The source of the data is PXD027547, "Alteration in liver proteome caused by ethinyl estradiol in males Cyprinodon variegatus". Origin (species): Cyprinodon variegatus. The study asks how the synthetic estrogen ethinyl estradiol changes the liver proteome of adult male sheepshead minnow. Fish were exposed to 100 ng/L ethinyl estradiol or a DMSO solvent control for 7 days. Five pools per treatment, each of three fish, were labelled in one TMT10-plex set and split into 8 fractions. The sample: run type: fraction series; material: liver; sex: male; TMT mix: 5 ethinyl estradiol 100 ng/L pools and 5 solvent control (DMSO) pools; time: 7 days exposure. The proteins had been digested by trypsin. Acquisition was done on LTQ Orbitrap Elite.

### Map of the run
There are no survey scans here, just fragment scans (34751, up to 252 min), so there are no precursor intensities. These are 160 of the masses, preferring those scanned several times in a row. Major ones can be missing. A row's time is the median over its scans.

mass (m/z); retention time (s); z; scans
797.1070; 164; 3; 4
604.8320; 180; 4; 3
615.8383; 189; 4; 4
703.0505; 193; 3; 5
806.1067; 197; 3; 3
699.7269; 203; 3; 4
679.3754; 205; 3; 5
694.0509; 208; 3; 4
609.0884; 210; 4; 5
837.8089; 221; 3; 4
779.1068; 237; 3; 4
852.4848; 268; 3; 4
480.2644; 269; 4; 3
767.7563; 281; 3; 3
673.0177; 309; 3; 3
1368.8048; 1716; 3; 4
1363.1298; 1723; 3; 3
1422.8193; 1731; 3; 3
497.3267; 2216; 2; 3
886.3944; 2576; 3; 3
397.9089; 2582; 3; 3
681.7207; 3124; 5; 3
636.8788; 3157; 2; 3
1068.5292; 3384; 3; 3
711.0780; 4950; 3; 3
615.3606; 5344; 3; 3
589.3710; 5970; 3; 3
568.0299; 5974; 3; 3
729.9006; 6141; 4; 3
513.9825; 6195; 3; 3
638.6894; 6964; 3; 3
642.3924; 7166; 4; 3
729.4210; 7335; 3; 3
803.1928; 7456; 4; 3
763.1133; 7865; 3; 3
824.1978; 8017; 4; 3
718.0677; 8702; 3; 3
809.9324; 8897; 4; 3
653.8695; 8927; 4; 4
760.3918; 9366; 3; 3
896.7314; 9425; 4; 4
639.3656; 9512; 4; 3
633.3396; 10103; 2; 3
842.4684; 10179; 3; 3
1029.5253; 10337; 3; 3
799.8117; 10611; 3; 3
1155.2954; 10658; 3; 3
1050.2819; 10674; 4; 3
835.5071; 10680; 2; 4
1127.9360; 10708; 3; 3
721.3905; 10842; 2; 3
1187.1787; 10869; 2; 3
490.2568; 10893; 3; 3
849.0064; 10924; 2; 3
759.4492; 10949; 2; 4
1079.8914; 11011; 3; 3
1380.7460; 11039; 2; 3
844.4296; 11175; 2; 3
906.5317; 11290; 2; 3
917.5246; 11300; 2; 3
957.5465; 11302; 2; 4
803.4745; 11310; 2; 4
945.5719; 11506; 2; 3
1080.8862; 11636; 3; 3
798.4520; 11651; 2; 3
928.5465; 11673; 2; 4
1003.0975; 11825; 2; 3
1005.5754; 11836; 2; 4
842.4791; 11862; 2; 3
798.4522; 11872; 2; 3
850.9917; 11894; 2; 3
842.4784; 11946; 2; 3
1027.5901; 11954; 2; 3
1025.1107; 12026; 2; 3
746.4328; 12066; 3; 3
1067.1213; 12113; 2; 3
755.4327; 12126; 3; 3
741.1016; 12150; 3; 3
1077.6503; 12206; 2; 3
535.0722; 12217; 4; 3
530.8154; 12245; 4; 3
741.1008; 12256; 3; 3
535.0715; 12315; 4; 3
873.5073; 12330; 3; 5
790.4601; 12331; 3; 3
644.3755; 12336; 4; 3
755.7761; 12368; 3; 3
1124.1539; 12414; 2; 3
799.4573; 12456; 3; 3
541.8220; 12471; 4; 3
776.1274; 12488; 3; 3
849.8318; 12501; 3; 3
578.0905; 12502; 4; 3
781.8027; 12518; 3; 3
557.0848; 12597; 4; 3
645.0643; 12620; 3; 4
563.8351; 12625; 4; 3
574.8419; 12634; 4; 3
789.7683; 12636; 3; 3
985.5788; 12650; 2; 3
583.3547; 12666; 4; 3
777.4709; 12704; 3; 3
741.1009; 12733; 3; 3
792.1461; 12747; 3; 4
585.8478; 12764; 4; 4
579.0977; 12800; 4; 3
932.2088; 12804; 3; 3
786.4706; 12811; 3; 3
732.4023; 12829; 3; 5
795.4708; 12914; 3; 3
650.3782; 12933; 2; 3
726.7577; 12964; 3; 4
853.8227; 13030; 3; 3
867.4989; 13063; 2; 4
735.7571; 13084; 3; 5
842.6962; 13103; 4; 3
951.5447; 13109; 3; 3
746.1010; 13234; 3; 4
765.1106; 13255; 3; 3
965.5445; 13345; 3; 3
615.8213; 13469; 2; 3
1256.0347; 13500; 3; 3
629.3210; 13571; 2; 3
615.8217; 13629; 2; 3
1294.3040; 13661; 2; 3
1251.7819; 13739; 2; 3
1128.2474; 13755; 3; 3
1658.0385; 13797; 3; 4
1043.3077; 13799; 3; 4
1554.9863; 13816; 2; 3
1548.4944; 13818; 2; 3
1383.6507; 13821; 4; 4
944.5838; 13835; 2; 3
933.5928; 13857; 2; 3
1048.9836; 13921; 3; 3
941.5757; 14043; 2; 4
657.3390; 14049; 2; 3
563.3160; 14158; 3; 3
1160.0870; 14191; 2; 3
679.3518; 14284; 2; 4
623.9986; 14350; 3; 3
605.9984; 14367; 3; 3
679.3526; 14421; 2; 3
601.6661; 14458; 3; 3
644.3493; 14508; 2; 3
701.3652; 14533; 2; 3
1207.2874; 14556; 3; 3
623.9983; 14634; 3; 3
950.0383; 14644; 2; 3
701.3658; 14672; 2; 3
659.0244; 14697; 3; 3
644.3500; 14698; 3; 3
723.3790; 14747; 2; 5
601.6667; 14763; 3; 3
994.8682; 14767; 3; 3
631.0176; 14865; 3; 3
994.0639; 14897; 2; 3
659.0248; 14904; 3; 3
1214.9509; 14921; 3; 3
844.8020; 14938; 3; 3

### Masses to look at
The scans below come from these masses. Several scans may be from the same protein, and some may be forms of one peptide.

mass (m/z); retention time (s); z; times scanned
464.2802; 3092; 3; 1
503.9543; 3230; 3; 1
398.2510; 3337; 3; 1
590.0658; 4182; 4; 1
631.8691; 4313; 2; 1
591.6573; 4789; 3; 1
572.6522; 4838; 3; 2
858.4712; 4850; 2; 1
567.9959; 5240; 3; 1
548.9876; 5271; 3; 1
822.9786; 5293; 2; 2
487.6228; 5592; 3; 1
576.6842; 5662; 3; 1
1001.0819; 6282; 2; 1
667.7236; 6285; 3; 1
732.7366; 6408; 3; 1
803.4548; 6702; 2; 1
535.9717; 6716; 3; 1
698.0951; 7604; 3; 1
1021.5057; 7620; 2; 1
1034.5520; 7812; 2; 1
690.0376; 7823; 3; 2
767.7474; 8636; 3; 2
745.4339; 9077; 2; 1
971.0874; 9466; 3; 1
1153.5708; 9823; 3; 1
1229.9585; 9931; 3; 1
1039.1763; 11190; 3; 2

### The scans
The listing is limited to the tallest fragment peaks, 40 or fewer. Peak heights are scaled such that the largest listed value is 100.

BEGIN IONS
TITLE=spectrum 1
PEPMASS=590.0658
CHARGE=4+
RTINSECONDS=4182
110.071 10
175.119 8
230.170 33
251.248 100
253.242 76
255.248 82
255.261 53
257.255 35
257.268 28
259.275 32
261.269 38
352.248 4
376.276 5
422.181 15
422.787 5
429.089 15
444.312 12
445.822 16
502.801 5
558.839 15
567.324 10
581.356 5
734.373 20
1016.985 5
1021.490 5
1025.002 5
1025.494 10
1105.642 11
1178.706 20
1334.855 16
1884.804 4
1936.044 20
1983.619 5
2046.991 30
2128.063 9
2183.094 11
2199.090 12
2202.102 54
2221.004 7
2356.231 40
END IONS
Ion assignments:
ion	m/z
y1 +R	175.119
y3 +C[Carbamidomethyl]S	422.181
b4²⁺	422.787
b5²⁺ +C[Carbamidomethyl]	502.801
b6²⁺ +E	567.324
b11	1936.044
intact tag	230.170
Proposed sequence: [TMT6plex]-GSK[TMT6plex]LC[Carbamidomethyl]EIC[Carbamidomethyl]K[TMT6plex]GDC[Carbamidomethyl]SR
Certainty: 0.90
Source protein: Serotransferrin (A0A3Q2DRA0)

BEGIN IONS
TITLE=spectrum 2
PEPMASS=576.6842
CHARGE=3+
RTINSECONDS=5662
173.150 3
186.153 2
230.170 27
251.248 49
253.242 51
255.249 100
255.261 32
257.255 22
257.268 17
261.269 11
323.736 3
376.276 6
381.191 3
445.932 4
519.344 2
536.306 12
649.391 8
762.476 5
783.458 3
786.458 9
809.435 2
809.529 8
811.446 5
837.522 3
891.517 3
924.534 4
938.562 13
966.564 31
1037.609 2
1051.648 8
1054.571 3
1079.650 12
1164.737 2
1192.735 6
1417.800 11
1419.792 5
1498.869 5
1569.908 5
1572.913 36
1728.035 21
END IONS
Ion assignments:
ion	m/z
y1 +K[TMT6plex]	376.276
y2 +C[Carbamidomethyl]	536.306
y3 +L	649.391
y4 +L	762.476
y5 +E	891.517
y6 +Y	1054.571
b3 +[TMT6plex]-SK[TMT6plex]Y	837.522
b4 +E	966.564
b5 +L	1079.650
b6 +L	1192.735
a3	809.529
a5	1051.648
a6	1164.737
precursor	1728.035
intact tag	230.170
Proposed sequence: [TMT6plex]-SK[TMT6plex]YELLC[Carbamidomethyl]K[TMT6plex]
Certainty: 0.99
Source protein: Serotransferrin (A0A3Q2DRA0)

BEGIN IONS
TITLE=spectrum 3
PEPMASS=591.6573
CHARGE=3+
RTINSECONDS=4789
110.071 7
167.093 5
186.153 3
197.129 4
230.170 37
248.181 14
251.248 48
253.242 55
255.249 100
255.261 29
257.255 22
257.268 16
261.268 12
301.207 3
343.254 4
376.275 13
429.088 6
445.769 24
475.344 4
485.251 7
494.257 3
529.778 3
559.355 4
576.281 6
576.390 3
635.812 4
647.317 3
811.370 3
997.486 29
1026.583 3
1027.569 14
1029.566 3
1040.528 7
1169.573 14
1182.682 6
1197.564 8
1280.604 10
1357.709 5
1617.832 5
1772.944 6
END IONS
Ion assignments:
ion	m/z
y1 +K[TMT6plex]	376.275
y2 +V	475.344
y3 +T	576.390
y7	1027.569
y10 +C[Carbamidomethyl]AV	1357.709
b2 +[TMT6plex]-WC[Carbamidomethyl]	576.281
b3 +A	647.317
b6 +VGH[Carbamidomethyl]	997.486
b8 +AE	1197.564
b9-H2O	1280.604
a8	1169.573
precursor	1772.944
imm(H)	110.071
intact tag	230.170
Proposed sequence: [TMT6plex]-WC[Carbamidomethyl]AVGH[Carbamidomethyl]AETVK[TMT6plex]
Certainty: 0.75
Alternatives: something else, probability 0.25
Source protein: Serotransferrin (A0A3Q2DRA0), if the peptide is right

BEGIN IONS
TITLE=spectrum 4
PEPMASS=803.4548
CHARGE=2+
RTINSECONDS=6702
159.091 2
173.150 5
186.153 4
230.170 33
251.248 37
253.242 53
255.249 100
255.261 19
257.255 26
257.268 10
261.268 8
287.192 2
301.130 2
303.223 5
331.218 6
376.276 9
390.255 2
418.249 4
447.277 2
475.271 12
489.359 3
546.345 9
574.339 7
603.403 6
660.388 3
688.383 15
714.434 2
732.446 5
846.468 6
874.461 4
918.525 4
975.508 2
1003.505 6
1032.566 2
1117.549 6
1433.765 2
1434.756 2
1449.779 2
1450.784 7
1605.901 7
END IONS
Ion assignments:
ion	m/z
y1 +K[TMT6plex]	376.276
y2 +L	489.359
y3 +N	603.403
y4 +E	732.446
y5 +W	918.525
y6 +N	1032.566
b1 +[TMT6plex]-T	331.218
b2 +S	418.249
b3 +G	475.271
b4 +V	574.339
b5 +N	688.383
b6 +W	874.461
b7 +E	1003.505
b8 +N	1117.549
y4-H2O	714.434
a1	303.223
a2	390.255
a3	447.277
a4	546.345
a5	660.388
a6	846.468
a7	975.508
precursor	1605.901
imm(W)	159.091
intact tag	230.170
Proposed sequence: [TMT6plex]-TSGVNWENLK[TMT6plex]
Certainty: 0.99
Source protein: Serotransferrin (A0A3Q2DRA0)

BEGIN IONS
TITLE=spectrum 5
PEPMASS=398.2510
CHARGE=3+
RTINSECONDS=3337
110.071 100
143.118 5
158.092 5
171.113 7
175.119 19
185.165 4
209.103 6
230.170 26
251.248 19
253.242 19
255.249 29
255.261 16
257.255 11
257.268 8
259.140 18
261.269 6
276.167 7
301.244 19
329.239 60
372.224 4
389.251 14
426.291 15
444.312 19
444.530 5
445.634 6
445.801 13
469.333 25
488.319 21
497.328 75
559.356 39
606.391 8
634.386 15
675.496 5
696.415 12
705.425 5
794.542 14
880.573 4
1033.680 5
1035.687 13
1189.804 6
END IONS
Ion assignments:
ion	m/z
y1 +R	175.119
y2 +T	276.167
y3 +I	389.251
y4 +V	488.319
y5 +A	559.356
y6 +H	696.415
b1 +[TMT6plex]-V	329.239
b2 +P	426.291
b3 +A	497.328
b4 +H	634.386
b5 +A	705.425
y1-NH3	158.092
y2-NH3	259.140
y3-NH3	372.224
a1	301.244
a3	469.333
a4	606.391
internal-AV-CO	143.118
internal-AV	171.113
internal-AH	209.103
imm(H)	110.071
intact tag	230.170
Proposed sequence: [TMT6plex]-VPAHAVITR
Certainty: 0.99
Source protein: Serotransferrin (A0A3Q2DRA0)

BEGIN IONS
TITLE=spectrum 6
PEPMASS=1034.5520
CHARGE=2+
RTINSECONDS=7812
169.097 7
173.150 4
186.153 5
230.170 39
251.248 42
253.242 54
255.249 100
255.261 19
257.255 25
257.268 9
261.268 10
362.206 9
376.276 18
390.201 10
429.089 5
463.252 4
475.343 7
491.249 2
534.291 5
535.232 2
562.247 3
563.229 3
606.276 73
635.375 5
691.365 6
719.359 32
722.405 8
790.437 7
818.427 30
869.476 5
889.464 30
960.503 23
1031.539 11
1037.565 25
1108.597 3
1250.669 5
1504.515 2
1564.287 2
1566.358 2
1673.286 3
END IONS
Ion assignments:
ion	m/z
y1 +K[TMT6plex]	376.276
y2 +V	475.343
y3 +C[Carbamidomethyl]	635.375
y4 +S	722.405
y5 +F	869.476
y7 +PA	1037.565
y8 +A	1108.597
y10 +AA	1250.669
b1 +[TMT6plex]-C[Carbamidomethyl]	390.201
b2 +T	491.249
b3 +D	606.276
b4 +L	719.359
b5 +V	818.427
b6 +A	889.464
b7 +A	960.503
b8 +A	1031.539
a1	362.206
a2	463.252
a4	691.365
a5	790.437
internal-AP	169.097
internal-PAFSC[Carbamidomethyl]	563.229
intact tag	230.170
Proposed sequence: [TMT6plex]-C[Carbamidomethyl]TDLVAAAPAFSC[Carbamidomethyl]VK[TMT6plex]
Certainty: 0.99
Source protein: Serotransferrin (A0A3Q2DRA0)

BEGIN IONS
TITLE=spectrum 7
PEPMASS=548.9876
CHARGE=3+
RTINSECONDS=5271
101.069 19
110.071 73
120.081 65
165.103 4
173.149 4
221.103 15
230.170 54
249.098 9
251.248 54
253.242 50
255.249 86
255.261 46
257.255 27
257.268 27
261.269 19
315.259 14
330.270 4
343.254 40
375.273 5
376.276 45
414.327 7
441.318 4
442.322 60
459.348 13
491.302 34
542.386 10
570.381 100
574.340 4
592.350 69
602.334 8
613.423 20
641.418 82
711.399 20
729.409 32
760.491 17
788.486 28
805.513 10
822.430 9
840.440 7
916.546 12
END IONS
Ion assignments:
ion	m/z
y1 +K[TMT6plex]	376.276
y2 +D	491.302
y3 +T	592.350
y4 +H	729.409
b1 +[TMT6plex]-L	343.254
b2 +V	442.322
b3 +Q	570.381
b4 +A	641.418
b5 +F	788.486
b6 +Q	916.546
y3-H2O	574.340
y4-H2O	711.399
y5-NH3	840.440
a1	315.259
a2	414.327
a3	542.386
a4	613.423
a5	760.491
imm(H)	110.071
imm(F)	120.081
intact tag	230.170
Proposed sequence: [TMT6plex]-LVQAFQHTDK[TMT6plex]
Certainty: 0.99
Source protein: Peroxiredoxin-1 (A0A3Q2E1H5)

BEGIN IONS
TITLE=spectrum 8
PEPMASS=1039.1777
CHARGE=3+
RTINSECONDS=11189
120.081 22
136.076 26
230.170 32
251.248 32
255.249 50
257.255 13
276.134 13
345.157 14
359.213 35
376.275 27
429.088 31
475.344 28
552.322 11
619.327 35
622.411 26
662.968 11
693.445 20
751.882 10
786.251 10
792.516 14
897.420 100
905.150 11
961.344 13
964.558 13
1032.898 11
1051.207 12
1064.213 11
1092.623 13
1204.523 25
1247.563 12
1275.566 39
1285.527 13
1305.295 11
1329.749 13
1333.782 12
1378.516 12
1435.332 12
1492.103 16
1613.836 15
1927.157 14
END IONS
Ion assignments:
ion	m/z
y1 +K[TMT6plex]	376.275
y2 +V	475.344
y3 +F	622.411
y4 +A	693.445
y5 +V	792.516
y7 +GD	964.558
y9 +GA	1092.623
b1 +[TMT6plex]-E	359.213
b3 +PY	619.327
b5 +YD	897.420
b8 +YSG	1204.523
b9 +A	1275.566
internal-FQ	276.134
internal-C[Carbamidomethyl]LA	345.157
imm(F)	120.081
imm(Y)	136.076
intact tag	230.170
Proposed sequence: [TMT6plex]-EPYYDYSGAFQC[Carbamidomethyl]LAEGAGDVAFVK[TMT6plex]
Certainty: 0.99
Source protein: Serotransferrin (A0A3Q2DRA0)

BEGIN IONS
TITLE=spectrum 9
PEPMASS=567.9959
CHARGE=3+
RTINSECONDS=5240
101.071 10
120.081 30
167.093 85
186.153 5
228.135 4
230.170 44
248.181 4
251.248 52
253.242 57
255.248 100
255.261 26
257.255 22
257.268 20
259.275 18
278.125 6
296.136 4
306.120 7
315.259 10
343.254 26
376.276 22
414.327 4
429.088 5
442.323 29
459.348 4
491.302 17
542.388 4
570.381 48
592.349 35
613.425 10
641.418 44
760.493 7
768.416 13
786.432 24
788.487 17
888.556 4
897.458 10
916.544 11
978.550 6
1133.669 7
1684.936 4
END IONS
Against scan 7, the neutral mass is about 57.02 Da heavier. Shared peaks include that scan's b2, b3, b4, b5, b6, y1, y2 and y3. Moved by the same mass: that scan's y4 to 786.432.
Ion assignments:
ion	m/z
y1 +K[TMT6plex]	376.276
y2 +D	491.302
y3 +T	592.349
y4 +H[Carbamidomethyl]	786.432
b1 +[TMT6plex]-L	343.254
b2 +V	442.323
b3 +Q	570.381
b4 +A	641.418
b5 +F	788.487
b6 +Q	916.544
y4-H2O	768.416
y5-NH3	897.458
a1	315.259
a2	414.327
a3	542.388
a4	613.425
a5	760.493
a6	888.556
internal-VQ	228.135
internal-H[Carbamidomethyl]T-H2O	278.125
internal-H[Carbamidomethyl]T	296.136
imm(Q)	101.071
imm(F)	120.081
intact tag	230.170
Proposed sequence: [TMT6plex]-LVQAFQH[Carbamidomethyl]TDK[TMT6plex]
Certainty: 0.90
Source protein: Peroxiredoxin-1 (A0A3Q2E1H5)

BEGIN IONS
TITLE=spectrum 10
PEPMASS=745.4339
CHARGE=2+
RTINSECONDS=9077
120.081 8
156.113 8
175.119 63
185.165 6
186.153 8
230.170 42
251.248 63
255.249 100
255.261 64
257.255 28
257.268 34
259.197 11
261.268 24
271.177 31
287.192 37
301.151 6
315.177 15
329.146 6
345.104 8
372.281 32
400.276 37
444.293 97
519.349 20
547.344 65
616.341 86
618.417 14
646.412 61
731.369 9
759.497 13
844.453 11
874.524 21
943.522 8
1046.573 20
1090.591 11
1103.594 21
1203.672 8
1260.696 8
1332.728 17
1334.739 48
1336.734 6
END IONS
Ion assignments:
ion	m/z
y1 +R	175.119
y4 +GVL	444.293
y6 +GN[Deamidated]	616.341
y7 +D	731.369
y8 +I	844.453
y9 +V	943.522
y10 +F	1090.591
y11 +L	1203.672
b1 +[TMT6plex]-G	287.192
b2 +L	400.276
b3 +F	547.344
b4 +V	646.412
b5 +I	759.497
b6 +D	874.524
b8 +GN[Deamidated]	1046.573
b9 +G	1103.594
y2-NH3	271.177
a1	259.197
a2	372.281
a3	519.349
a4	618.417
internal-GN[Deamidated]GV	329.146
internal-DGN[Deamidated]G	345.104
imm(F)	120.081
intact tag	230.170
Proposed sequence: [TMT6plex]-GLFVIDGN[Deamidated]GVLR
Certainty: 0.99
Source protein: Peroxiredoxin-1 (A0A3Q2E1H5)

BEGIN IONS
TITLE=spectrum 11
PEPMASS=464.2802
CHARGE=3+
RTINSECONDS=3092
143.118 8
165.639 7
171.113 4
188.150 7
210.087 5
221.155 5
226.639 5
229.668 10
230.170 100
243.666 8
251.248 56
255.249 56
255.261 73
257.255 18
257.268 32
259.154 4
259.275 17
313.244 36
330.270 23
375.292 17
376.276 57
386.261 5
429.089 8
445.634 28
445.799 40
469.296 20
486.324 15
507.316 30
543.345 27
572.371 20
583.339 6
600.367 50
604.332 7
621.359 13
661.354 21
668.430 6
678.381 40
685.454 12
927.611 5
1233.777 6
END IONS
Ion assignments:
ion	m/z
y1 +K[TMT6plex]	376.276
y2 +M	507.316
y3 +N	621.359
y4 +G	678.381
b2 +[TMT6plex]-KQ	486.324
b2²⁺	243.666
b3 +G	543.345
b4 +G	600.367
y3-NH3	604.332
y4-NH3	661.354
b2-NH3	469.296
b4-NH3	583.339
a1	330.270
a4	572.371
intact tag	230.170
Proposed sequence: [TMT6plex]-KQGGLGNMK[TMT6plex]
Certainty: 0.50
Alternatives: K[TMT6plex]QGGLGNMK[TMT6plex], probability 0.45
Source protein: Peroxiredoxin-1 (A0A3Q2E1H5)

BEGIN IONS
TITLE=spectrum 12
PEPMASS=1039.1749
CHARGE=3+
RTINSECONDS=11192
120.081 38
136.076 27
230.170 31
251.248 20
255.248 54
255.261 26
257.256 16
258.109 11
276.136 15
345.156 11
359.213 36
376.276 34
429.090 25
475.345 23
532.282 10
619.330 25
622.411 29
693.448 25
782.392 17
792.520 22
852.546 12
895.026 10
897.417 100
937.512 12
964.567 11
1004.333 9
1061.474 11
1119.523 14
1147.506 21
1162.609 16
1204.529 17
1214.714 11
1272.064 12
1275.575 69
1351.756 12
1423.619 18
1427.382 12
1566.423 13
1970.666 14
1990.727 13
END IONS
The same precursor as scan 8 and at about the same time. The peaks in common include that scan's b8, b9, y1, y2, y3, y4, y5 and y7.
Ion assignments:
ion	m/z
y1 +K[TMT6plex]	376.276
y2 +V	475.345
y3 +F	622.411
y4 +A	693.448
y5 +V	792.520
y7 +GD	964.567
b1 +[TMT6plex]-E	359.213
b3 +PY	619.330
b4 +Y	782.392
b5 +D	897.417
b7 +YS	1147.506
b8 +G	1204.529
b9 +A	1275.575
a7	1119.523
internal-AEG	258.109
internal-FQ	276.136
internal-C[Carbamidomethyl]LA	345.156
imm(F)	120.081
imm(Y)	136.076
intact tag	230.170
Proposed sequence: [TMT6plex]-EPYYDYSGAFQC[Carbamidomethyl]LAEGAGDVAFVK[TMT6plex]
Certainty: 0.99
Source protein: Serotransferrin (A0A3Q2DRA0)

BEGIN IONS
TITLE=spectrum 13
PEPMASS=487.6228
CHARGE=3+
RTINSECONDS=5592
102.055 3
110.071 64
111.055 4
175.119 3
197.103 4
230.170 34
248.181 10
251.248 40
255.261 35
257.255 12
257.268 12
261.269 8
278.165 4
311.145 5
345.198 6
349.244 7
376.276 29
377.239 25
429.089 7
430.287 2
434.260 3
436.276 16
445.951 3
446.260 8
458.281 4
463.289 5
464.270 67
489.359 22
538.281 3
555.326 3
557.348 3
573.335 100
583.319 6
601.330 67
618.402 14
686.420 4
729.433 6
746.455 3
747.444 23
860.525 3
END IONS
Ion assignments:
ion	m/z
y1 +K[TMT6plex]	376.276
y2 +I	489.359
y3 +E	618.402
y4 +E	747.444
b1 +[TMT6plex]-F	377.239
y4-H2O	729.433
a1	349.244
imm(E)	102.055
imm(H)	110.071
intact tag	230.170
Proposed sequence: [TMT6plex]-FISHEEIK[TMT6plex]
Certainty: 0.75
Alternatives: [TMT6plex]-FSIHEEIK[TMT6plex], probability 0.15
Source protein: TNF receptor-associated factor (A0A3Q2D9S1), if the peptide is right

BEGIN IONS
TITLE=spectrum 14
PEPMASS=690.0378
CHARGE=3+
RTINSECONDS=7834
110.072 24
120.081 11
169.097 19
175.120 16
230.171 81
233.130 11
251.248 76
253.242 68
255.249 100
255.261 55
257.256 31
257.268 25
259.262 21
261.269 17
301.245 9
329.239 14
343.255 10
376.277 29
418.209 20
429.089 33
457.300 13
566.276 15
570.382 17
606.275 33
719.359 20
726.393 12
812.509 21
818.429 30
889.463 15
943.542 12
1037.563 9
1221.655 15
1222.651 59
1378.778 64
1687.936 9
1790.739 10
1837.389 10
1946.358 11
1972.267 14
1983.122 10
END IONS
The same neutral mass as scan 6, at another charge and at about the same time. The peaks in common include scan 6's b3, b4, b5, b6, y1 and y7.
Ion assignments:
ion	m/z
y1 +K[TMT6plex]	376.277
y7	1037.563
b3 +[TMT6plex]-C[Carbamidomethyl]TD	606.275
b4 +L	719.359
b5 +V	818.429
b6 +A	889.463
imm(F)	120.081
intact tag	230.171
Proposed sequence: [TMT6plex]-C[Carbamidomethyl]TDLVAAAPAFSC[Carbamidomethyl]VK[TMT6plex]
Certainty: 0.90
Source protein: Serotransferrin (A0A3Q2DRA0)

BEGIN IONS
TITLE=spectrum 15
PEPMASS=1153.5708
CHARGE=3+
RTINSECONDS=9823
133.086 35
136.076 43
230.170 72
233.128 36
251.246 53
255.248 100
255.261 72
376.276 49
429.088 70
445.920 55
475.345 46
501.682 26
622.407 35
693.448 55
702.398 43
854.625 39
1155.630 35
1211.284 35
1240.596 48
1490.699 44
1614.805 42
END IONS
Compared with scan 8, this peptide measures about 343.18 Da heavier. Shared peaks include scan 8's y1, y2, y3 and y4. Shifted by that mass: scan 8's b1 to 702.398 (b4 here), b5 to 1240.596 (b8 here).
Ion assignments:
ion	m/z
y1 +K[TMT6plex]	376.276
y2 +V	475.345
y3 +F	622.407
y4 +A	693.448
b4	702.398
b8	1240.596
b10 +YS	1490.699
imm(Y)	136.076
intact tag	230.170
Proposed sequence: SQK[TMT6plex]EPYYDYSGAFQC[Carbamidomethyl]LAEGAGDVAFVK[TMT6plex]
Certainty: 0.90
Source protein: Serotransferrin (A0A3Q2DRA0)

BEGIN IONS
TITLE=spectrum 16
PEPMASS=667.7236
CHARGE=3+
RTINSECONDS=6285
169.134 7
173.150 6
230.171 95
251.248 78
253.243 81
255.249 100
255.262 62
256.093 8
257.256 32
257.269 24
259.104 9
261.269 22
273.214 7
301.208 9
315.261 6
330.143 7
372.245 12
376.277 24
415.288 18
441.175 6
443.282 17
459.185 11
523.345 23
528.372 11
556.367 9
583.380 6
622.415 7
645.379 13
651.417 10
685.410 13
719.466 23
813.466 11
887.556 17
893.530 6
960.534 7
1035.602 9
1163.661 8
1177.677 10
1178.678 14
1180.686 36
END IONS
Ion assignments:
ion	m/z
y1 +K[TMT6plex]	376.277
y2 +F	523.345
y3 +V	622.415
y4 +P	719.466
y6 +PA	887.556
y8²⁺ +GK[TMT6plex]	651.417
b5	459.185
b3-H2O	256.093
b5-H2O	441.175
intact tag	230.171
Proposed sequence: [Acetyl]-SSGNAQIGK[TMT6plex]PAPVFK[TMT6plex]
Certainty: 0.90
Source protein: Peroxiredoxin-1 (A0A3Q2E1H5)

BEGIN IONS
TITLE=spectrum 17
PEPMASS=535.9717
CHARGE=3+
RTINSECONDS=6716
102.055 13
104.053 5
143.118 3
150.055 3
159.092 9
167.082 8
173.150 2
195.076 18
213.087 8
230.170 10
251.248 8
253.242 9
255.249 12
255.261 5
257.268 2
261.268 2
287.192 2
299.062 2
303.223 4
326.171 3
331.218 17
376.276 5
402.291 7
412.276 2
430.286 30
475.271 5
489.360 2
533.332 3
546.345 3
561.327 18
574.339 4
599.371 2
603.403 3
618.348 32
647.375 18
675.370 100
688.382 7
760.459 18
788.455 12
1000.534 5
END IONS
Same neutral mass as scan 4, in a different charge state and at about the same time. Shared peaks include scan 4's b1, b3, b4, b5, y1, y2 and y3.
Ion assignments:
ion	m/z
y1 +K[TMT6plex]	376.276
y2 +L	489.360
y3 +N	603.403
b1 +[TMT6plex]-T	331.218
b3 +SG	475.271
b4 +V	574.339
b5 +N	688.382
a1	303.223
a4	546.345
imm(E)	102.055
imm(W)	159.092
intact tag	230.170
Proposed sequence: [TMT6plex]-TSGVNWENLK[TMT6plex]
Certainty: 0.90
Source protein: Serotransferrin (A0A3Q2DRA0)

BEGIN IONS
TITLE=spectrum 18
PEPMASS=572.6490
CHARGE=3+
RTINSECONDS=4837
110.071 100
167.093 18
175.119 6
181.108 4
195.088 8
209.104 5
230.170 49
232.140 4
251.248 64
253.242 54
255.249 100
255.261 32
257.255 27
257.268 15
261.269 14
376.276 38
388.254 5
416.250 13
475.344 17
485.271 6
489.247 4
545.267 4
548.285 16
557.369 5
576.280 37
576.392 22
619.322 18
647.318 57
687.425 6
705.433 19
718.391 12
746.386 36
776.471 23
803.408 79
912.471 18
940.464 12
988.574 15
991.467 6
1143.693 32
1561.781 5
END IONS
Ion assignments:
ion	m/z
y1 +K[TMT6plex]	376.276
y2 +V	475.344
y3 +T	576.392
y4 +E	705.433
y5 +A	776.471
b1 +[TMT6plex]-W	416.250
b2 +C[Carbamidomethyl]	576.280
b3 +A	647.318
b4 +V	746.386
b5 +G	803.408
b6 +H	940.464
y4-H2O	687.425
a1	388.254
a2	548.285
a3	619.322
a4	718.391
a6	912.471
internal-GH-CO	167.093
internal-HA-CO	181.108
internal-GH	195.088
internal-HA	209.104
imm(H)	110.071
intact tag	230.170
Proposed sequence: [TMT6plex]-WC[Carbamidomethyl]AVGHAETVK[TMT6plex]
Certainty: 0.99
Source protein: Serotransferrin (A0A3Q2DRA0)

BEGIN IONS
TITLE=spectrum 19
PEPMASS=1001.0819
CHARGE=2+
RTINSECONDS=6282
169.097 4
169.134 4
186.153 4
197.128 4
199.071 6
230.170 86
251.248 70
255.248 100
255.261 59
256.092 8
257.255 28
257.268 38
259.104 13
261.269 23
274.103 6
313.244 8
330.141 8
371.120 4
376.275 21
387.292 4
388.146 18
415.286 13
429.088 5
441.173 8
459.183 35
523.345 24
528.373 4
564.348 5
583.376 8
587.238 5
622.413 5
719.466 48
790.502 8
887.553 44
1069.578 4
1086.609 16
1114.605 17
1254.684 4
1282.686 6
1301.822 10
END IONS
Same neutral mass as scan 16, in a different charge state and at about the same time. Recurring here: scan 16's b5, y1, y2, y3, y4 and y6.
Ion assignments:
ion	m/z
y1 +K[TMT6plex]	376.275
y2 +F	523.345
y3 +V	622.413
y4 +P	719.466
y5 +A	790.502
y6 +P	887.553
b3 +[Acetyl]-SSG	274.103
b4 +N	388.146
b5 +A	459.183
b6 +Q	587.238
b9 +IGK[TMT6plex]	1114.605
b11 +PA	1282.686
b2-H2O	199.071
b3-H2O	256.092
b4-NH3	371.120
b5-H2O	441.173
a9	1086.609
internal-SGN	259.104
internal-SGNA	330.141
internal-IGK[TMT6plex]	528.373
internal-GK[TMT6plex]PA	583.376
intact tag	230.170
Proposed sequence: [Acetyl]-SSGNAQIGK[TMT6plex]PAPVFK[TMT6plex]
Certainty: 0.99
Source protein: Peroxiredoxin-1 (A0A3Q2E1H5)

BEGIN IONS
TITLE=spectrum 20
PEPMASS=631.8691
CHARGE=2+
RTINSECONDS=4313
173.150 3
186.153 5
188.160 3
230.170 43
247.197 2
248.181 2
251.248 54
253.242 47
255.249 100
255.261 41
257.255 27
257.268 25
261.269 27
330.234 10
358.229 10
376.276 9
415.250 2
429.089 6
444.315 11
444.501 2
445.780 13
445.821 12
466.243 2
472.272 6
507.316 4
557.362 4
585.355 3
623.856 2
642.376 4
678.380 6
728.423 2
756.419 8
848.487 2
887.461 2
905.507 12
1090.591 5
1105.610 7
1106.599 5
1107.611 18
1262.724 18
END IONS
Ion assignments:
ion	m/z
y1 +K[TMT6plex]	376.276
y2 +M	507.316
y4 +GN	678.380
y6 +GL	848.487
y7 +G	905.507
b1 +[TMT6plex]-Q	358.229
b2 +G	415.250
b3 +G	472.272
b4 +L	585.355
b5 +G	642.376
b6 +N	756.419
b7 +M	887.461
a1	330.234
a4	557.362
a6	728.423
precursor	1262.724
intact tag	230.170
Proposed sequence: [TMT6plex]-QGGLGNMK[TMT6plex]
Certainty: 0.90
Source protein: Peroxiredoxin-1 (A0A3Q2E1H5)

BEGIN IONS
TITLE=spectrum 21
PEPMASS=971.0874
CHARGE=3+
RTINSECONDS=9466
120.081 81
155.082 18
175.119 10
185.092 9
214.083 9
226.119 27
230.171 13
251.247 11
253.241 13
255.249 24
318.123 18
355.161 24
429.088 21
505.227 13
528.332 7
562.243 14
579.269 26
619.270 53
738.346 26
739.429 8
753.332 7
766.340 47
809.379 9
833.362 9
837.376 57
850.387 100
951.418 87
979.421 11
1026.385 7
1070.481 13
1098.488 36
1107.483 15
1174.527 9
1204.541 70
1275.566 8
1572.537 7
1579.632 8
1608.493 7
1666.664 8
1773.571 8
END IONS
Ion assignments:
ion	m/z
y1 +R	175.119
y4 +PFC[Carbamidomethyl]	579.269
y6 +SS	753.332
y7 +P	850.387
y8 +E	979.421
y10 +GA	1107.483
y11 +P	1204.541
y12 +A	1275.566
b2 +[TMT6plex]-DC[Carbamidomethyl]	505.227
b3 +N	619.270
b4 +F	766.340
b5 +A	837.376
b6 +N	951.418
b7 +F	1098.488
y2-NH3	318.123
y4-NH3	562.243
y7-NH3	833.362
a4	738.346
a5	809.379
internal-PG	155.082
internal-PS	185.092
internal-APG	226.119
internal-PGAE	355.161
imm(F)	120.081
intact tag	230.171
Proposed sequence: [TMT6plex]-DC[Carbamidomethyl]NFANFFSSGC[Carbamidomethyl]APGAEPSSPFC[Carbamidomethyl]R
Certainty: 0.99
Source protein: Serotransferrin (A0A3Q2DRA0)

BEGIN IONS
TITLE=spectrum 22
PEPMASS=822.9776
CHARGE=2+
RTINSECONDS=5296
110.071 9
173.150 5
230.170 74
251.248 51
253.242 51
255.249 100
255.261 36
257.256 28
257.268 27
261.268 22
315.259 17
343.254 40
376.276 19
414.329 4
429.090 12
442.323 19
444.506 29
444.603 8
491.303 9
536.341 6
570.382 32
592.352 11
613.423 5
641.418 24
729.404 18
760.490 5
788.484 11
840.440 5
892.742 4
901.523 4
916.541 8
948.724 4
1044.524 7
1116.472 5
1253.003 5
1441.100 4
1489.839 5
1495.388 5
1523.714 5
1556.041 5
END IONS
The same neutral mass as scan 7, in a different charge state and at about the same time. Recurring here: scan 7's b3, b4, b5, b6, y1, y2, y3 and y4.
Ion assignments:
ion	m/z
y1 +K[TMT6plex]	376.276
y2 +D	491.303
y3 +T	592.352
y4 +H	729.404
b1 +[TMT6plex]-L	343.254
b2 +V	442.323
b3 +Q	570.382
b4 +A	641.418
b5 +F	788.484
b6 +Q	916.541
y5-NH3	840.440
a1	315.259
a2	414.329
a4	613.423
a5	760.490
imm(H)	110.071
intact tag	230.170
Proposed sequence: [TMT6plex]-LVQAFQHTDK[TMT6plex]
Certainty: 0.99
Source protein: Peroxiredoxin-1 (A0A3Q2E1H5)

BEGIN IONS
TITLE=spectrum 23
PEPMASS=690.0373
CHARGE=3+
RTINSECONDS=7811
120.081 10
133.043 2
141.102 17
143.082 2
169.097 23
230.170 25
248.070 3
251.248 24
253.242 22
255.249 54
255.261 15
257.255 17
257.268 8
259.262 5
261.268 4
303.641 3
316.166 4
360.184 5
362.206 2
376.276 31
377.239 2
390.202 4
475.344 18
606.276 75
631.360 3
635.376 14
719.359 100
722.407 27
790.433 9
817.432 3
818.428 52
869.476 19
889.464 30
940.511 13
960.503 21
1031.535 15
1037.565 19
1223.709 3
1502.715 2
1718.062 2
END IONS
Same neutral mass as scan 6, in a different charge state and at about the same time. Recurring here: scan 6's b7, b8, y1, y2, y3, y4, y5 and y7.
Ion assignments:
ion	m/z
y1 +K[TMT6plex]	376.276
y2 +V	475.344
y3 +C[Carbamidomethyl]	635.376
y4 +S	722.407
y5 +F	869.476
y6 +A	940.511
y7 +P	1037.565
b1 +[TMT6plex]-C[Carbamidomethyl]	390.202
b3 +TD	606.276
b4 +L	719.359
b5 +V	818.428
b6 +A	889.464
b7 +A	960.503
b8 +A	1031.535
a1	362.206
a5	790.433
internal-AP-CO	141.102
internal-AA	143.082
internal-AP	169.097
internal-SC[Carbamidomethyl]	248.070
internal-PAF	316.166
imm(F)	120.081
imm(C(cam))	133.043
intact tag	230.170
Proposed sequence: [TMT6plex]-C[Carbamidomethyl]TDLVAAAPAFSC[Carbamidomethyl]VK[TMT6plex]
Certainty: 0.99
Source protein: Serotransferrin (A0A3Q2DRA0)

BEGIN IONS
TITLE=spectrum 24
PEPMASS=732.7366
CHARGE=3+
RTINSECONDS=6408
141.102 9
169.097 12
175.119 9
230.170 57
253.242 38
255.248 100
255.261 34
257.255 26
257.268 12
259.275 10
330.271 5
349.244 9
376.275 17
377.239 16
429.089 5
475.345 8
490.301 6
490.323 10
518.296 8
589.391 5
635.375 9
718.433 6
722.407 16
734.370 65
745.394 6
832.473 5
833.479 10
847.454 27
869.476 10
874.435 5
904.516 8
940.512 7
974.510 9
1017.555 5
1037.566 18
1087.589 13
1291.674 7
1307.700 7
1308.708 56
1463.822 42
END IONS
Against scan 14, this peptide measures about 128.10 Da heavier. Recurring here: that scan's y1 and y7. Shifted by that mass: scan 14's b3 to 734.370 (b4 here), b4 to 847.454 (b5 here), b6 to 1017.555 (b7 here).
Ion assignments:
ion	m/z
y1 +K[TMT6plex]	376.275
y2 +V	475.345
y3 +C[Carbamidomethyl]	635.375
y4 +S	722.407
y5 +F	869.476
y6 +A	940.512
y7 +P	1037.566
b2 +K[TMT6plex]C[Carbamidomethyl]	518.296
b4 +TD	734.370
b5 +L	847.454
b7 +VA	1017.555
a1	330.271
a2	490.301
intact tag	230.170
Proposed sequence: K[TMT6plex]C[Carbamidomethyl]TDLVAAAPAFSC[Carbamidomethyl]VK[TMT6plex]
Certainty: 0.95
Source protein: Serotransferrin (A0A3Q2DRA0)

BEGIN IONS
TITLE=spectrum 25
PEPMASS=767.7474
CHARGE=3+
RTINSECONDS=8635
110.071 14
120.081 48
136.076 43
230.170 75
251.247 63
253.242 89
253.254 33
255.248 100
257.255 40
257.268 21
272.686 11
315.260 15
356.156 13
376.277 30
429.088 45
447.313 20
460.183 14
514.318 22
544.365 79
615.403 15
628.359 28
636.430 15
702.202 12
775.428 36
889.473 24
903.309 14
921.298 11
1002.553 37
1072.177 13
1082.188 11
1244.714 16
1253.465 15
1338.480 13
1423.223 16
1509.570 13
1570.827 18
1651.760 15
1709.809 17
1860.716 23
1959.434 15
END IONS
Ion assignments:
ion	m/z
y1 +K[TMT6plex]	376.277
y2 +A	447.313
y3 +P	544.365
y3²⁺	272.686
y4 +A	615.403
b3 +[TMT6plex]-GVQ	514.318
b4 +N	628.359
b5 +F	775.428
b6 +N	889.473
b7 +L	1002.553
imm(F)	120.081
imm(Y)	136.076
intact tag	230.170
Proposed sequence: [TMT6plex]-GVQNFNLFSSEAYAPAK[TMT6plex]
Certainty: 0.99
Source protein: Serotransferrin (A0A3Q2DRA0)

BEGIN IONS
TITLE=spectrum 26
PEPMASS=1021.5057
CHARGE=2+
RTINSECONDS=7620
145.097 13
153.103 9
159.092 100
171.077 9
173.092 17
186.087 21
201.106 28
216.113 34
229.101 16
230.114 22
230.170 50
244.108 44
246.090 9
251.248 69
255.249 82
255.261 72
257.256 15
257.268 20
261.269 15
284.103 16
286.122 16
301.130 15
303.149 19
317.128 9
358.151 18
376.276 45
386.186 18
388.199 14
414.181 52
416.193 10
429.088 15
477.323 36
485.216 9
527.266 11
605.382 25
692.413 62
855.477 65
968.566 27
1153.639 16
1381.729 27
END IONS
Ion assignments:
ion	m/z
y1 +K[TMT6plex]	376.276
y2 +T	477.323
y3 +Q	605.382
y4 +S	692.413
y5 +Y	855.477
y6 +I	968.566
y8 +GQ	1153.639
y10 +PM	1381.729
b2 +TA	173.092
b3 +G	230.114
b4 +W	416.193
a2	145.097
a4	388.199
internal-PMG	286.122
internal-MGQ	317.128
internal-GWN	358.151
internal-PMGQ	414.181
internal-PMGQI	527.266
imm(W)	159.092
intact tag	230.170
Proposed sequence: TAGWNMPMGQIYSQTK[TMT6plex]
Certainty: 0.99
Source protein: Serotransferrin (A0A3Q2DRA0)

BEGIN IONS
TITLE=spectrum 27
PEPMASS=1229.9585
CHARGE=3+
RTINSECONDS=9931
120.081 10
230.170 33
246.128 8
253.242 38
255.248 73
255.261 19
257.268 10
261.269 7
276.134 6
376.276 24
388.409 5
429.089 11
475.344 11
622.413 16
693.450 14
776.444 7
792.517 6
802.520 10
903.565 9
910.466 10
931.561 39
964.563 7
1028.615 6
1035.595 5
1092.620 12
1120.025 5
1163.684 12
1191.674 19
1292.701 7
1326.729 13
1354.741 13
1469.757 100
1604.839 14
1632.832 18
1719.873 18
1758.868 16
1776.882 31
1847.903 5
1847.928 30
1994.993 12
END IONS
Relative to scan 15, this peptide measures about 229.16 Da heavier. Recurring here: that scan's y1, y2, y3 and y4. Shifted by that mass: that scan's b4 to 931.561, b8 to 1469.757, b10 to 1719.873.
Ion assignments:
ion	m/z
y1 +K[TMT6plex]	376.276
y2 +V	475.344
y3 +F	622.413
y4 +A	693.450
y5 +V	792.517
y7 +GD	964.563
y8 +A	1035.595
y9 +G	1092.620
y11 +AE	1292.701
b3 +[TMT6plex]-SQK[TMT6plex]	802.520
b4 +E	931.561
b5 +P	1028.615
b6 +Y	1191.674
b7 +Y	1354.741
b8 +D	1469.757
b9 +Y	1632.832
b10 +S	1719.873
b11 +G	1776.882
b12 +A	1847.928
b13 +F	1994.993
b11-H2O	1758.868
a4	903.565
a6	1163.684
a9	1604.839
internal-FQ	276.134
imm(F)	120.081
intact tag	230.170
Proposed sequence: [TMT6plex]-SQK[TMT6plex]EPYYDYSGAFQC[Carbamidomethyl]LAEGAGDVAFVK[TMT6plex]
Certainty: 0.99
Source protein: Serotransferrin (A0A3Q2DRA0)

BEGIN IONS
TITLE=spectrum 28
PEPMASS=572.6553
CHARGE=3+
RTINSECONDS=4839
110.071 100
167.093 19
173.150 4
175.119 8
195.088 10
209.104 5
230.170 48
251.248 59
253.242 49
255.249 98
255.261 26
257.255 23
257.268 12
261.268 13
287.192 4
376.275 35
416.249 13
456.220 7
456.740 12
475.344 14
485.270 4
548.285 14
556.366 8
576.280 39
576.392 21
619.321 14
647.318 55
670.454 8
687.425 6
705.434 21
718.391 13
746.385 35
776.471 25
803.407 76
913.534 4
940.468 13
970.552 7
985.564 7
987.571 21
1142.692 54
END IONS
Same precursor as scan 18 and at about the same time. The peaks in common include scan 18's b4, b5, b6, y1, y2, y3, y4 and y5.
Ion assignments:
ion	m/z
y1 +K[TMT6plex]	376.275
y2 +V	475.344
y3 +T	576.392
y4 +E	705.434
y5 +A	776.471
y6 +H	913.534
y7 +G	970.552
b1 +[TMT6plex]-W	416.249
b2 +C[Carbamidomethyl]	576.280
b3 +A	647.318
b4 +V	746.385
b5 +G	803.407
b6 +H	940.468
y4-H2O	687.425
a2	548.285
a3	619.321
a4	718.391
internal-GH-CO	167.093
internal-GH	195.088
internal-HA	209.104
imm(H)	110.071
intact tag	230.170
Proposed sequence: [TMT6plex]-WC[Carbamidomethyl]AVGHAETVK[TMT6plex]
Certainty: 0.90
Source protein: Serotransferrin (A0A3Q2DRA0)

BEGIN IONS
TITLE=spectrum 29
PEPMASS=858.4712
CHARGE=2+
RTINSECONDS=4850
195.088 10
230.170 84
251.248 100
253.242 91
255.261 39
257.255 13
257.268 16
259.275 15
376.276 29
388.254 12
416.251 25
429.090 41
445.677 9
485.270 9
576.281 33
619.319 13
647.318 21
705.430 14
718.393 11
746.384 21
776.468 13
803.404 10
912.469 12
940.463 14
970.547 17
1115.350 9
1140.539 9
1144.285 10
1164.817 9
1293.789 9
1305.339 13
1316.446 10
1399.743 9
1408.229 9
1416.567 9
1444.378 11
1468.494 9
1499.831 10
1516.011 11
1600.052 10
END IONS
Same neutral mass as scan 18, at another charge and at about the same time. The peaks in common include that scan's b2, b3, b4, b5, b6, y1, y4 and y5.
Ion assignments:
ion	m/z
y1 +K[TMT6plex]	376.276
y4 +ETV	705.430
y5 +A	776.468
y7 +GH	970.547
b1 +[TMT6plex]-W	416.251
b2 +C[Carbamidomethyl]	576.281
b3 +A	647.318
b4 +V	746.384
b5 +G	803.404
b6 +H	940.463
b8 +AE	1140.539
a1	388.254
a3	619.319
a4	718.393
a6	912.469
intact tag	230.170
Proposed sequence: [TMT6plex]-WC[Carbamidomethyl]AVGHAETVK[TMT6plex]
Certainty: 0.99
Source protein: Serotransferrin (A0A3Q2DRA0)

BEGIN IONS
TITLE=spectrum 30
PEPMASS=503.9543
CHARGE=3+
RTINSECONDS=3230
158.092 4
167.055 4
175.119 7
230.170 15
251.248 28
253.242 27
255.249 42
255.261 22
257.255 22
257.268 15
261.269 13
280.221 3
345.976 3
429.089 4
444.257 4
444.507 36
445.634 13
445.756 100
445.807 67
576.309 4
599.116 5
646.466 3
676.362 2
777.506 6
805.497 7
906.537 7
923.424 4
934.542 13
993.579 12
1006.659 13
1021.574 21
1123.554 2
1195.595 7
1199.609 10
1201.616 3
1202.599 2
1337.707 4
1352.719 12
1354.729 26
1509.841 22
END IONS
Ion assignments:
ion	m/z
y1 +R	175.119
y5	576.309
y8 +SME	923.424
b3 +[TMT6plex]-K[TMT6plex]SM	805.497
b4 +E	934.542
b5 +S	1021.574
y1-NH3	158.092
a2	646.466
a3	777.506
a5	993.579
precursor	1509.841
intact tag	230.170
Proposed sequence: [TMT6plex]-K[TMT6plex]SMESINSR
Certainty: 0.90
Source protein: Large ribosomal subunit protein eL30 (A0A3Q2EK31)

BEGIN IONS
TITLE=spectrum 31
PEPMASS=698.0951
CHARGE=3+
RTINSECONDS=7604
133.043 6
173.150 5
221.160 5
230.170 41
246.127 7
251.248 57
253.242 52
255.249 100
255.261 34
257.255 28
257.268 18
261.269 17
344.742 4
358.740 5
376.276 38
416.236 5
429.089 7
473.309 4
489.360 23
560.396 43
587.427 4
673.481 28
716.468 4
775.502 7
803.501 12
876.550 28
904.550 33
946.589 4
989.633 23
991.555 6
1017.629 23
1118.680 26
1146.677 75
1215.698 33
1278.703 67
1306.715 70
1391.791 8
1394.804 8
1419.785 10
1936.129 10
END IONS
Ion assignments:
ion	m/z
y1 +K[TMT6plex]	376.276
y2 +I	489.360
y3 +A	560.396
y4 +I	673.481
y6 +C[Carbamidomethyl]I	946.589
b1 +[TMT6plex]-K[TMT6plex]	587.427
b2 +E	716.468
b2²⁺	358.740
b3 +S	803.501
b4 +T	904.550
b5 +L	1017.629
b6 +E	1146.677
b7 +C[Carbamidomethyl]	1306.715
b8 +I	1419.785
a3	775.502
a4	876.550
a5	989.633
a6	1118.680
a8	1391.791
imm(C(cam))	133.043
intact tag	230.170
Proposed sequence: [TMT6plex]-K[TMT6plex]ESTLEC[Carbamidomethyl]IIAIK[TMT6plex]
Certainty: 0.99
Source protein: Serotransferrin (A0A3Q2DRA0)

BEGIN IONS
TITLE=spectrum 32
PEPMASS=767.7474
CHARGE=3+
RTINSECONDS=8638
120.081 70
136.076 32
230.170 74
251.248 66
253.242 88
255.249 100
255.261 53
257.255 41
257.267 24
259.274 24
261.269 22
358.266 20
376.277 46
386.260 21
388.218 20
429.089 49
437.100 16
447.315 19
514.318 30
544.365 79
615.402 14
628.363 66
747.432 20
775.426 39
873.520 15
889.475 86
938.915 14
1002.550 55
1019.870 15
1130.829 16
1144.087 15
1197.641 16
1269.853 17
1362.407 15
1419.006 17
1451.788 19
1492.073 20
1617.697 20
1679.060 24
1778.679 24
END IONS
Same precursor as scan 25 and at about the same time. The peaks in common include that scan's b4, b5, b6, b7, y1, y2, y3 and y4.
Ion assignments:
ion	m/z
y1 +K[TMT6plex]	376.277
y2 +A	447.315
y3 +P	544.365
y4 +A	615.402
b2 +[TMT6plex]-GV	386.260
b3 +Q	514.318
b4 +N	628.363
b5 +F	775.426
b6 +N	889.475
b7 +L	1002.550
a2	358.266
a5	747.432
imm(F)	120.081
imm(Y)	136.076
intact tag	230.170
Proposed sequence: [TMT6plex]-GVQNFNLFSSEAYAPAK[TMT6plex]
Certainty: 0.99
Source protein: Serotransferrin (A0A3Q2DRA0)

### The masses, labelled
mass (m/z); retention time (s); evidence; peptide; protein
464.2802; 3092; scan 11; [TMT6plex]-KQGGLGNMK[TMT6plex] (site uncertain); Peroxiredoxin-1 (A0A3Q2E1H5)
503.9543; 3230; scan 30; [TMT6plex]-K[TMT6plex]SMESINSR; Large ribosomal subunit protein eL30 (A0A3Q2EK31)
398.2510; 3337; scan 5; [TMT6plex]-VPAHAVITR; Serotransferrin (A0A3Q2DRA0)
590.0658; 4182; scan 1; [TMT6plex]-GSK[TMT6plex]LC[Carbamidomethyl]EIC[Carbamidomethyl]K[TMT6plex]GDC[Carbamidomethyl]SR; Serotransferrin (A0A3Q2DRA0)
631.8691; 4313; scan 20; [TMT6plex]-QGGLGNMK[TMT6plex]; Peroxiredoxin-1 (A0A3Q2E1H5)
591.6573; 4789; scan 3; [TMT6plex]-WC[Carbamidomethyl]AVGH[Carbamidomethyl]AETVK[TMT6plex] (uncertain); Serotransferrin (A0A3Q2DRA0), if the peptide is right
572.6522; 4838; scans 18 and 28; [TMT6plex]-WC[Carbamidomethyl]AVGHAETVK[TMT6plex]; Serotransferrin (A0A3Q2DRA0)
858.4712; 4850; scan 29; [TMT6plex]-WC[Carbamidomethyl]AVGHAETVK[TMT6plex]; Serotransferrin (A0A3Q2DRA0)
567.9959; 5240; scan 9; [TMT6plex]-LVQAFQH[Carbamidomethyl]TDK[TMT6plex]; Peroxiredoxin-1 (A0A3Q2E1H5)
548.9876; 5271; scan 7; [TMT6plex]-LVQAFQHTDK[TMT6plex]; Peroxiredoxin-1 (A0A3Q2E1H5)
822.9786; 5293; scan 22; [TMT6plex]-LVQAFQHTDK[TMT6plex]; Peroxiredoxin-1 (A0A3Q2E1H5)
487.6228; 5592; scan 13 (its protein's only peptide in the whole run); [TMT6plex]-FISHEEIK[TMT6plex] (uncertain); TNF receptor-associated factor (A0A3Q2D9S1), if the peptide is right (rests on one peptide)
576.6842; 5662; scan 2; [TMT6plex]-SK[TMT6plex]YELLC[Carbamidomethyl]K[TMT6plex]; Serotransferrin (A0A3Q2DRA0)
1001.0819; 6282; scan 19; [Acetyl]-SSGNAQIGK[TMT6plex]PAPVFK[TMT6plex]; Peroxiredoxin-1 (A0A3Q2E1H5)
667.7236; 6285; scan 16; [Acetyl]-SSGNAQIGK[TMT6plex]PAPVFK[TMT6plex]; Peroxiredoxin-1 (A0A3Q2E1H5)
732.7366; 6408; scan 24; K[TMT6plex]C[Carbamidomethyl]TDLVAAAPAFSC[Carbamidomethyl]VK[TMT6plex]; Serotransferrin (A0A3Q2DRA0)
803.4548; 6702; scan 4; [TMT6plex]-TSGVNWENLK[TMT6plex]; Serotransferrin (A0A3Q2DRA0)
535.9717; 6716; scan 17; [TMT6plex]-TSGVNWENLK[TMT6plex]; Serotransferrin (A0A3Q2DRA0)
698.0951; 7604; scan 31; [TMT6plex]-K[TMT6plex]ESTLEC[Carbamidomethyl]IIAIK[TMT6plex]; Serotransferrin (A0A3Q2DRA0)
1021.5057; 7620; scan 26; TAGWNMPMGQIYSQTK[TMT6plex]; Serotransferrin (A0A3Q2DRA0)
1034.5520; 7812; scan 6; [TMT6plex]-C[Carbamidomethyl]TDLVAAAPAFSC[Carbamidomethyl]VK[TMT6plex]; Serotransferrin (A0A3Q2DRA0)
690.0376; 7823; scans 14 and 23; [TMT6plex]-C[Carbamidomethyl]TDLVAAAPAFSC[Carbamidomethyl]VK[TMT6plex]; Serotransferrin (A0A3Q2DRA0)
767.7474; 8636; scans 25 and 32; [TMT6plex]-GVQNFNLFSSEAYAPAK[TMT6plex]; Serotransferrin (A0A3Q2DRA0)
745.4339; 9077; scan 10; [TMT6plex]-GLFVIDGN[Deamidated]GVLR; Peroxiredoxin-1 (A0A3Q2E1H5)
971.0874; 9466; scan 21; [TMT6plex]-DC[Carbamidomethyl]NFANFFSSGC[Carbamidomethyl]APGAEPSSPFC[Carbamidomethyl]R; Serotransferrin (A0A3Q2DRA0)
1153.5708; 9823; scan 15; SQK[TMT6plex]EPYYDYSGAFQC[Carbamidomethyl]LAEGAGDVAFVK[TMT6plex]; Serotransferrin (A0A3Q2DRA0)
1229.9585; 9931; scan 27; [TMT6plex]-SQK[TMT6plex]EPYYDYSGAFQC[Carbamidomethyl]LAEGAGDVAFVK[TMT6plex]; Serotransferrin (A0A3Q2DRA0)
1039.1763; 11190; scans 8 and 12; [TMT6plex]-EPYYDYSGAFQC[Carbamidomethyl]LAEGAGDVAFVK[TMT6plex]; Serotransferrin (A0A3Q2DRA0)

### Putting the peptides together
- Scans 1, 2, 4, 5, 6, 8, 12, 14, 15, 17, 18, 21, 23, 24, 25, 26, 27, 28, 29, 31 and 32: 13 peptides of Serotransferrin (A0A3Q2DRA0). These scans cover residues 36-63, 178-218, 228-235, 253-261, 276-292, 342-352, 438-447 and 459-498 of its 689 residues. Scan 3 may belong here too.
- Scans 7, 9, 10, 11, 16, 19, 20 and 22: 5 peptides of Peroxiredoxin-1 (A0A3Q2E1H5). These scans cover residues 2-16, 92-100, 128-139 and 158-167 of its 197 residues.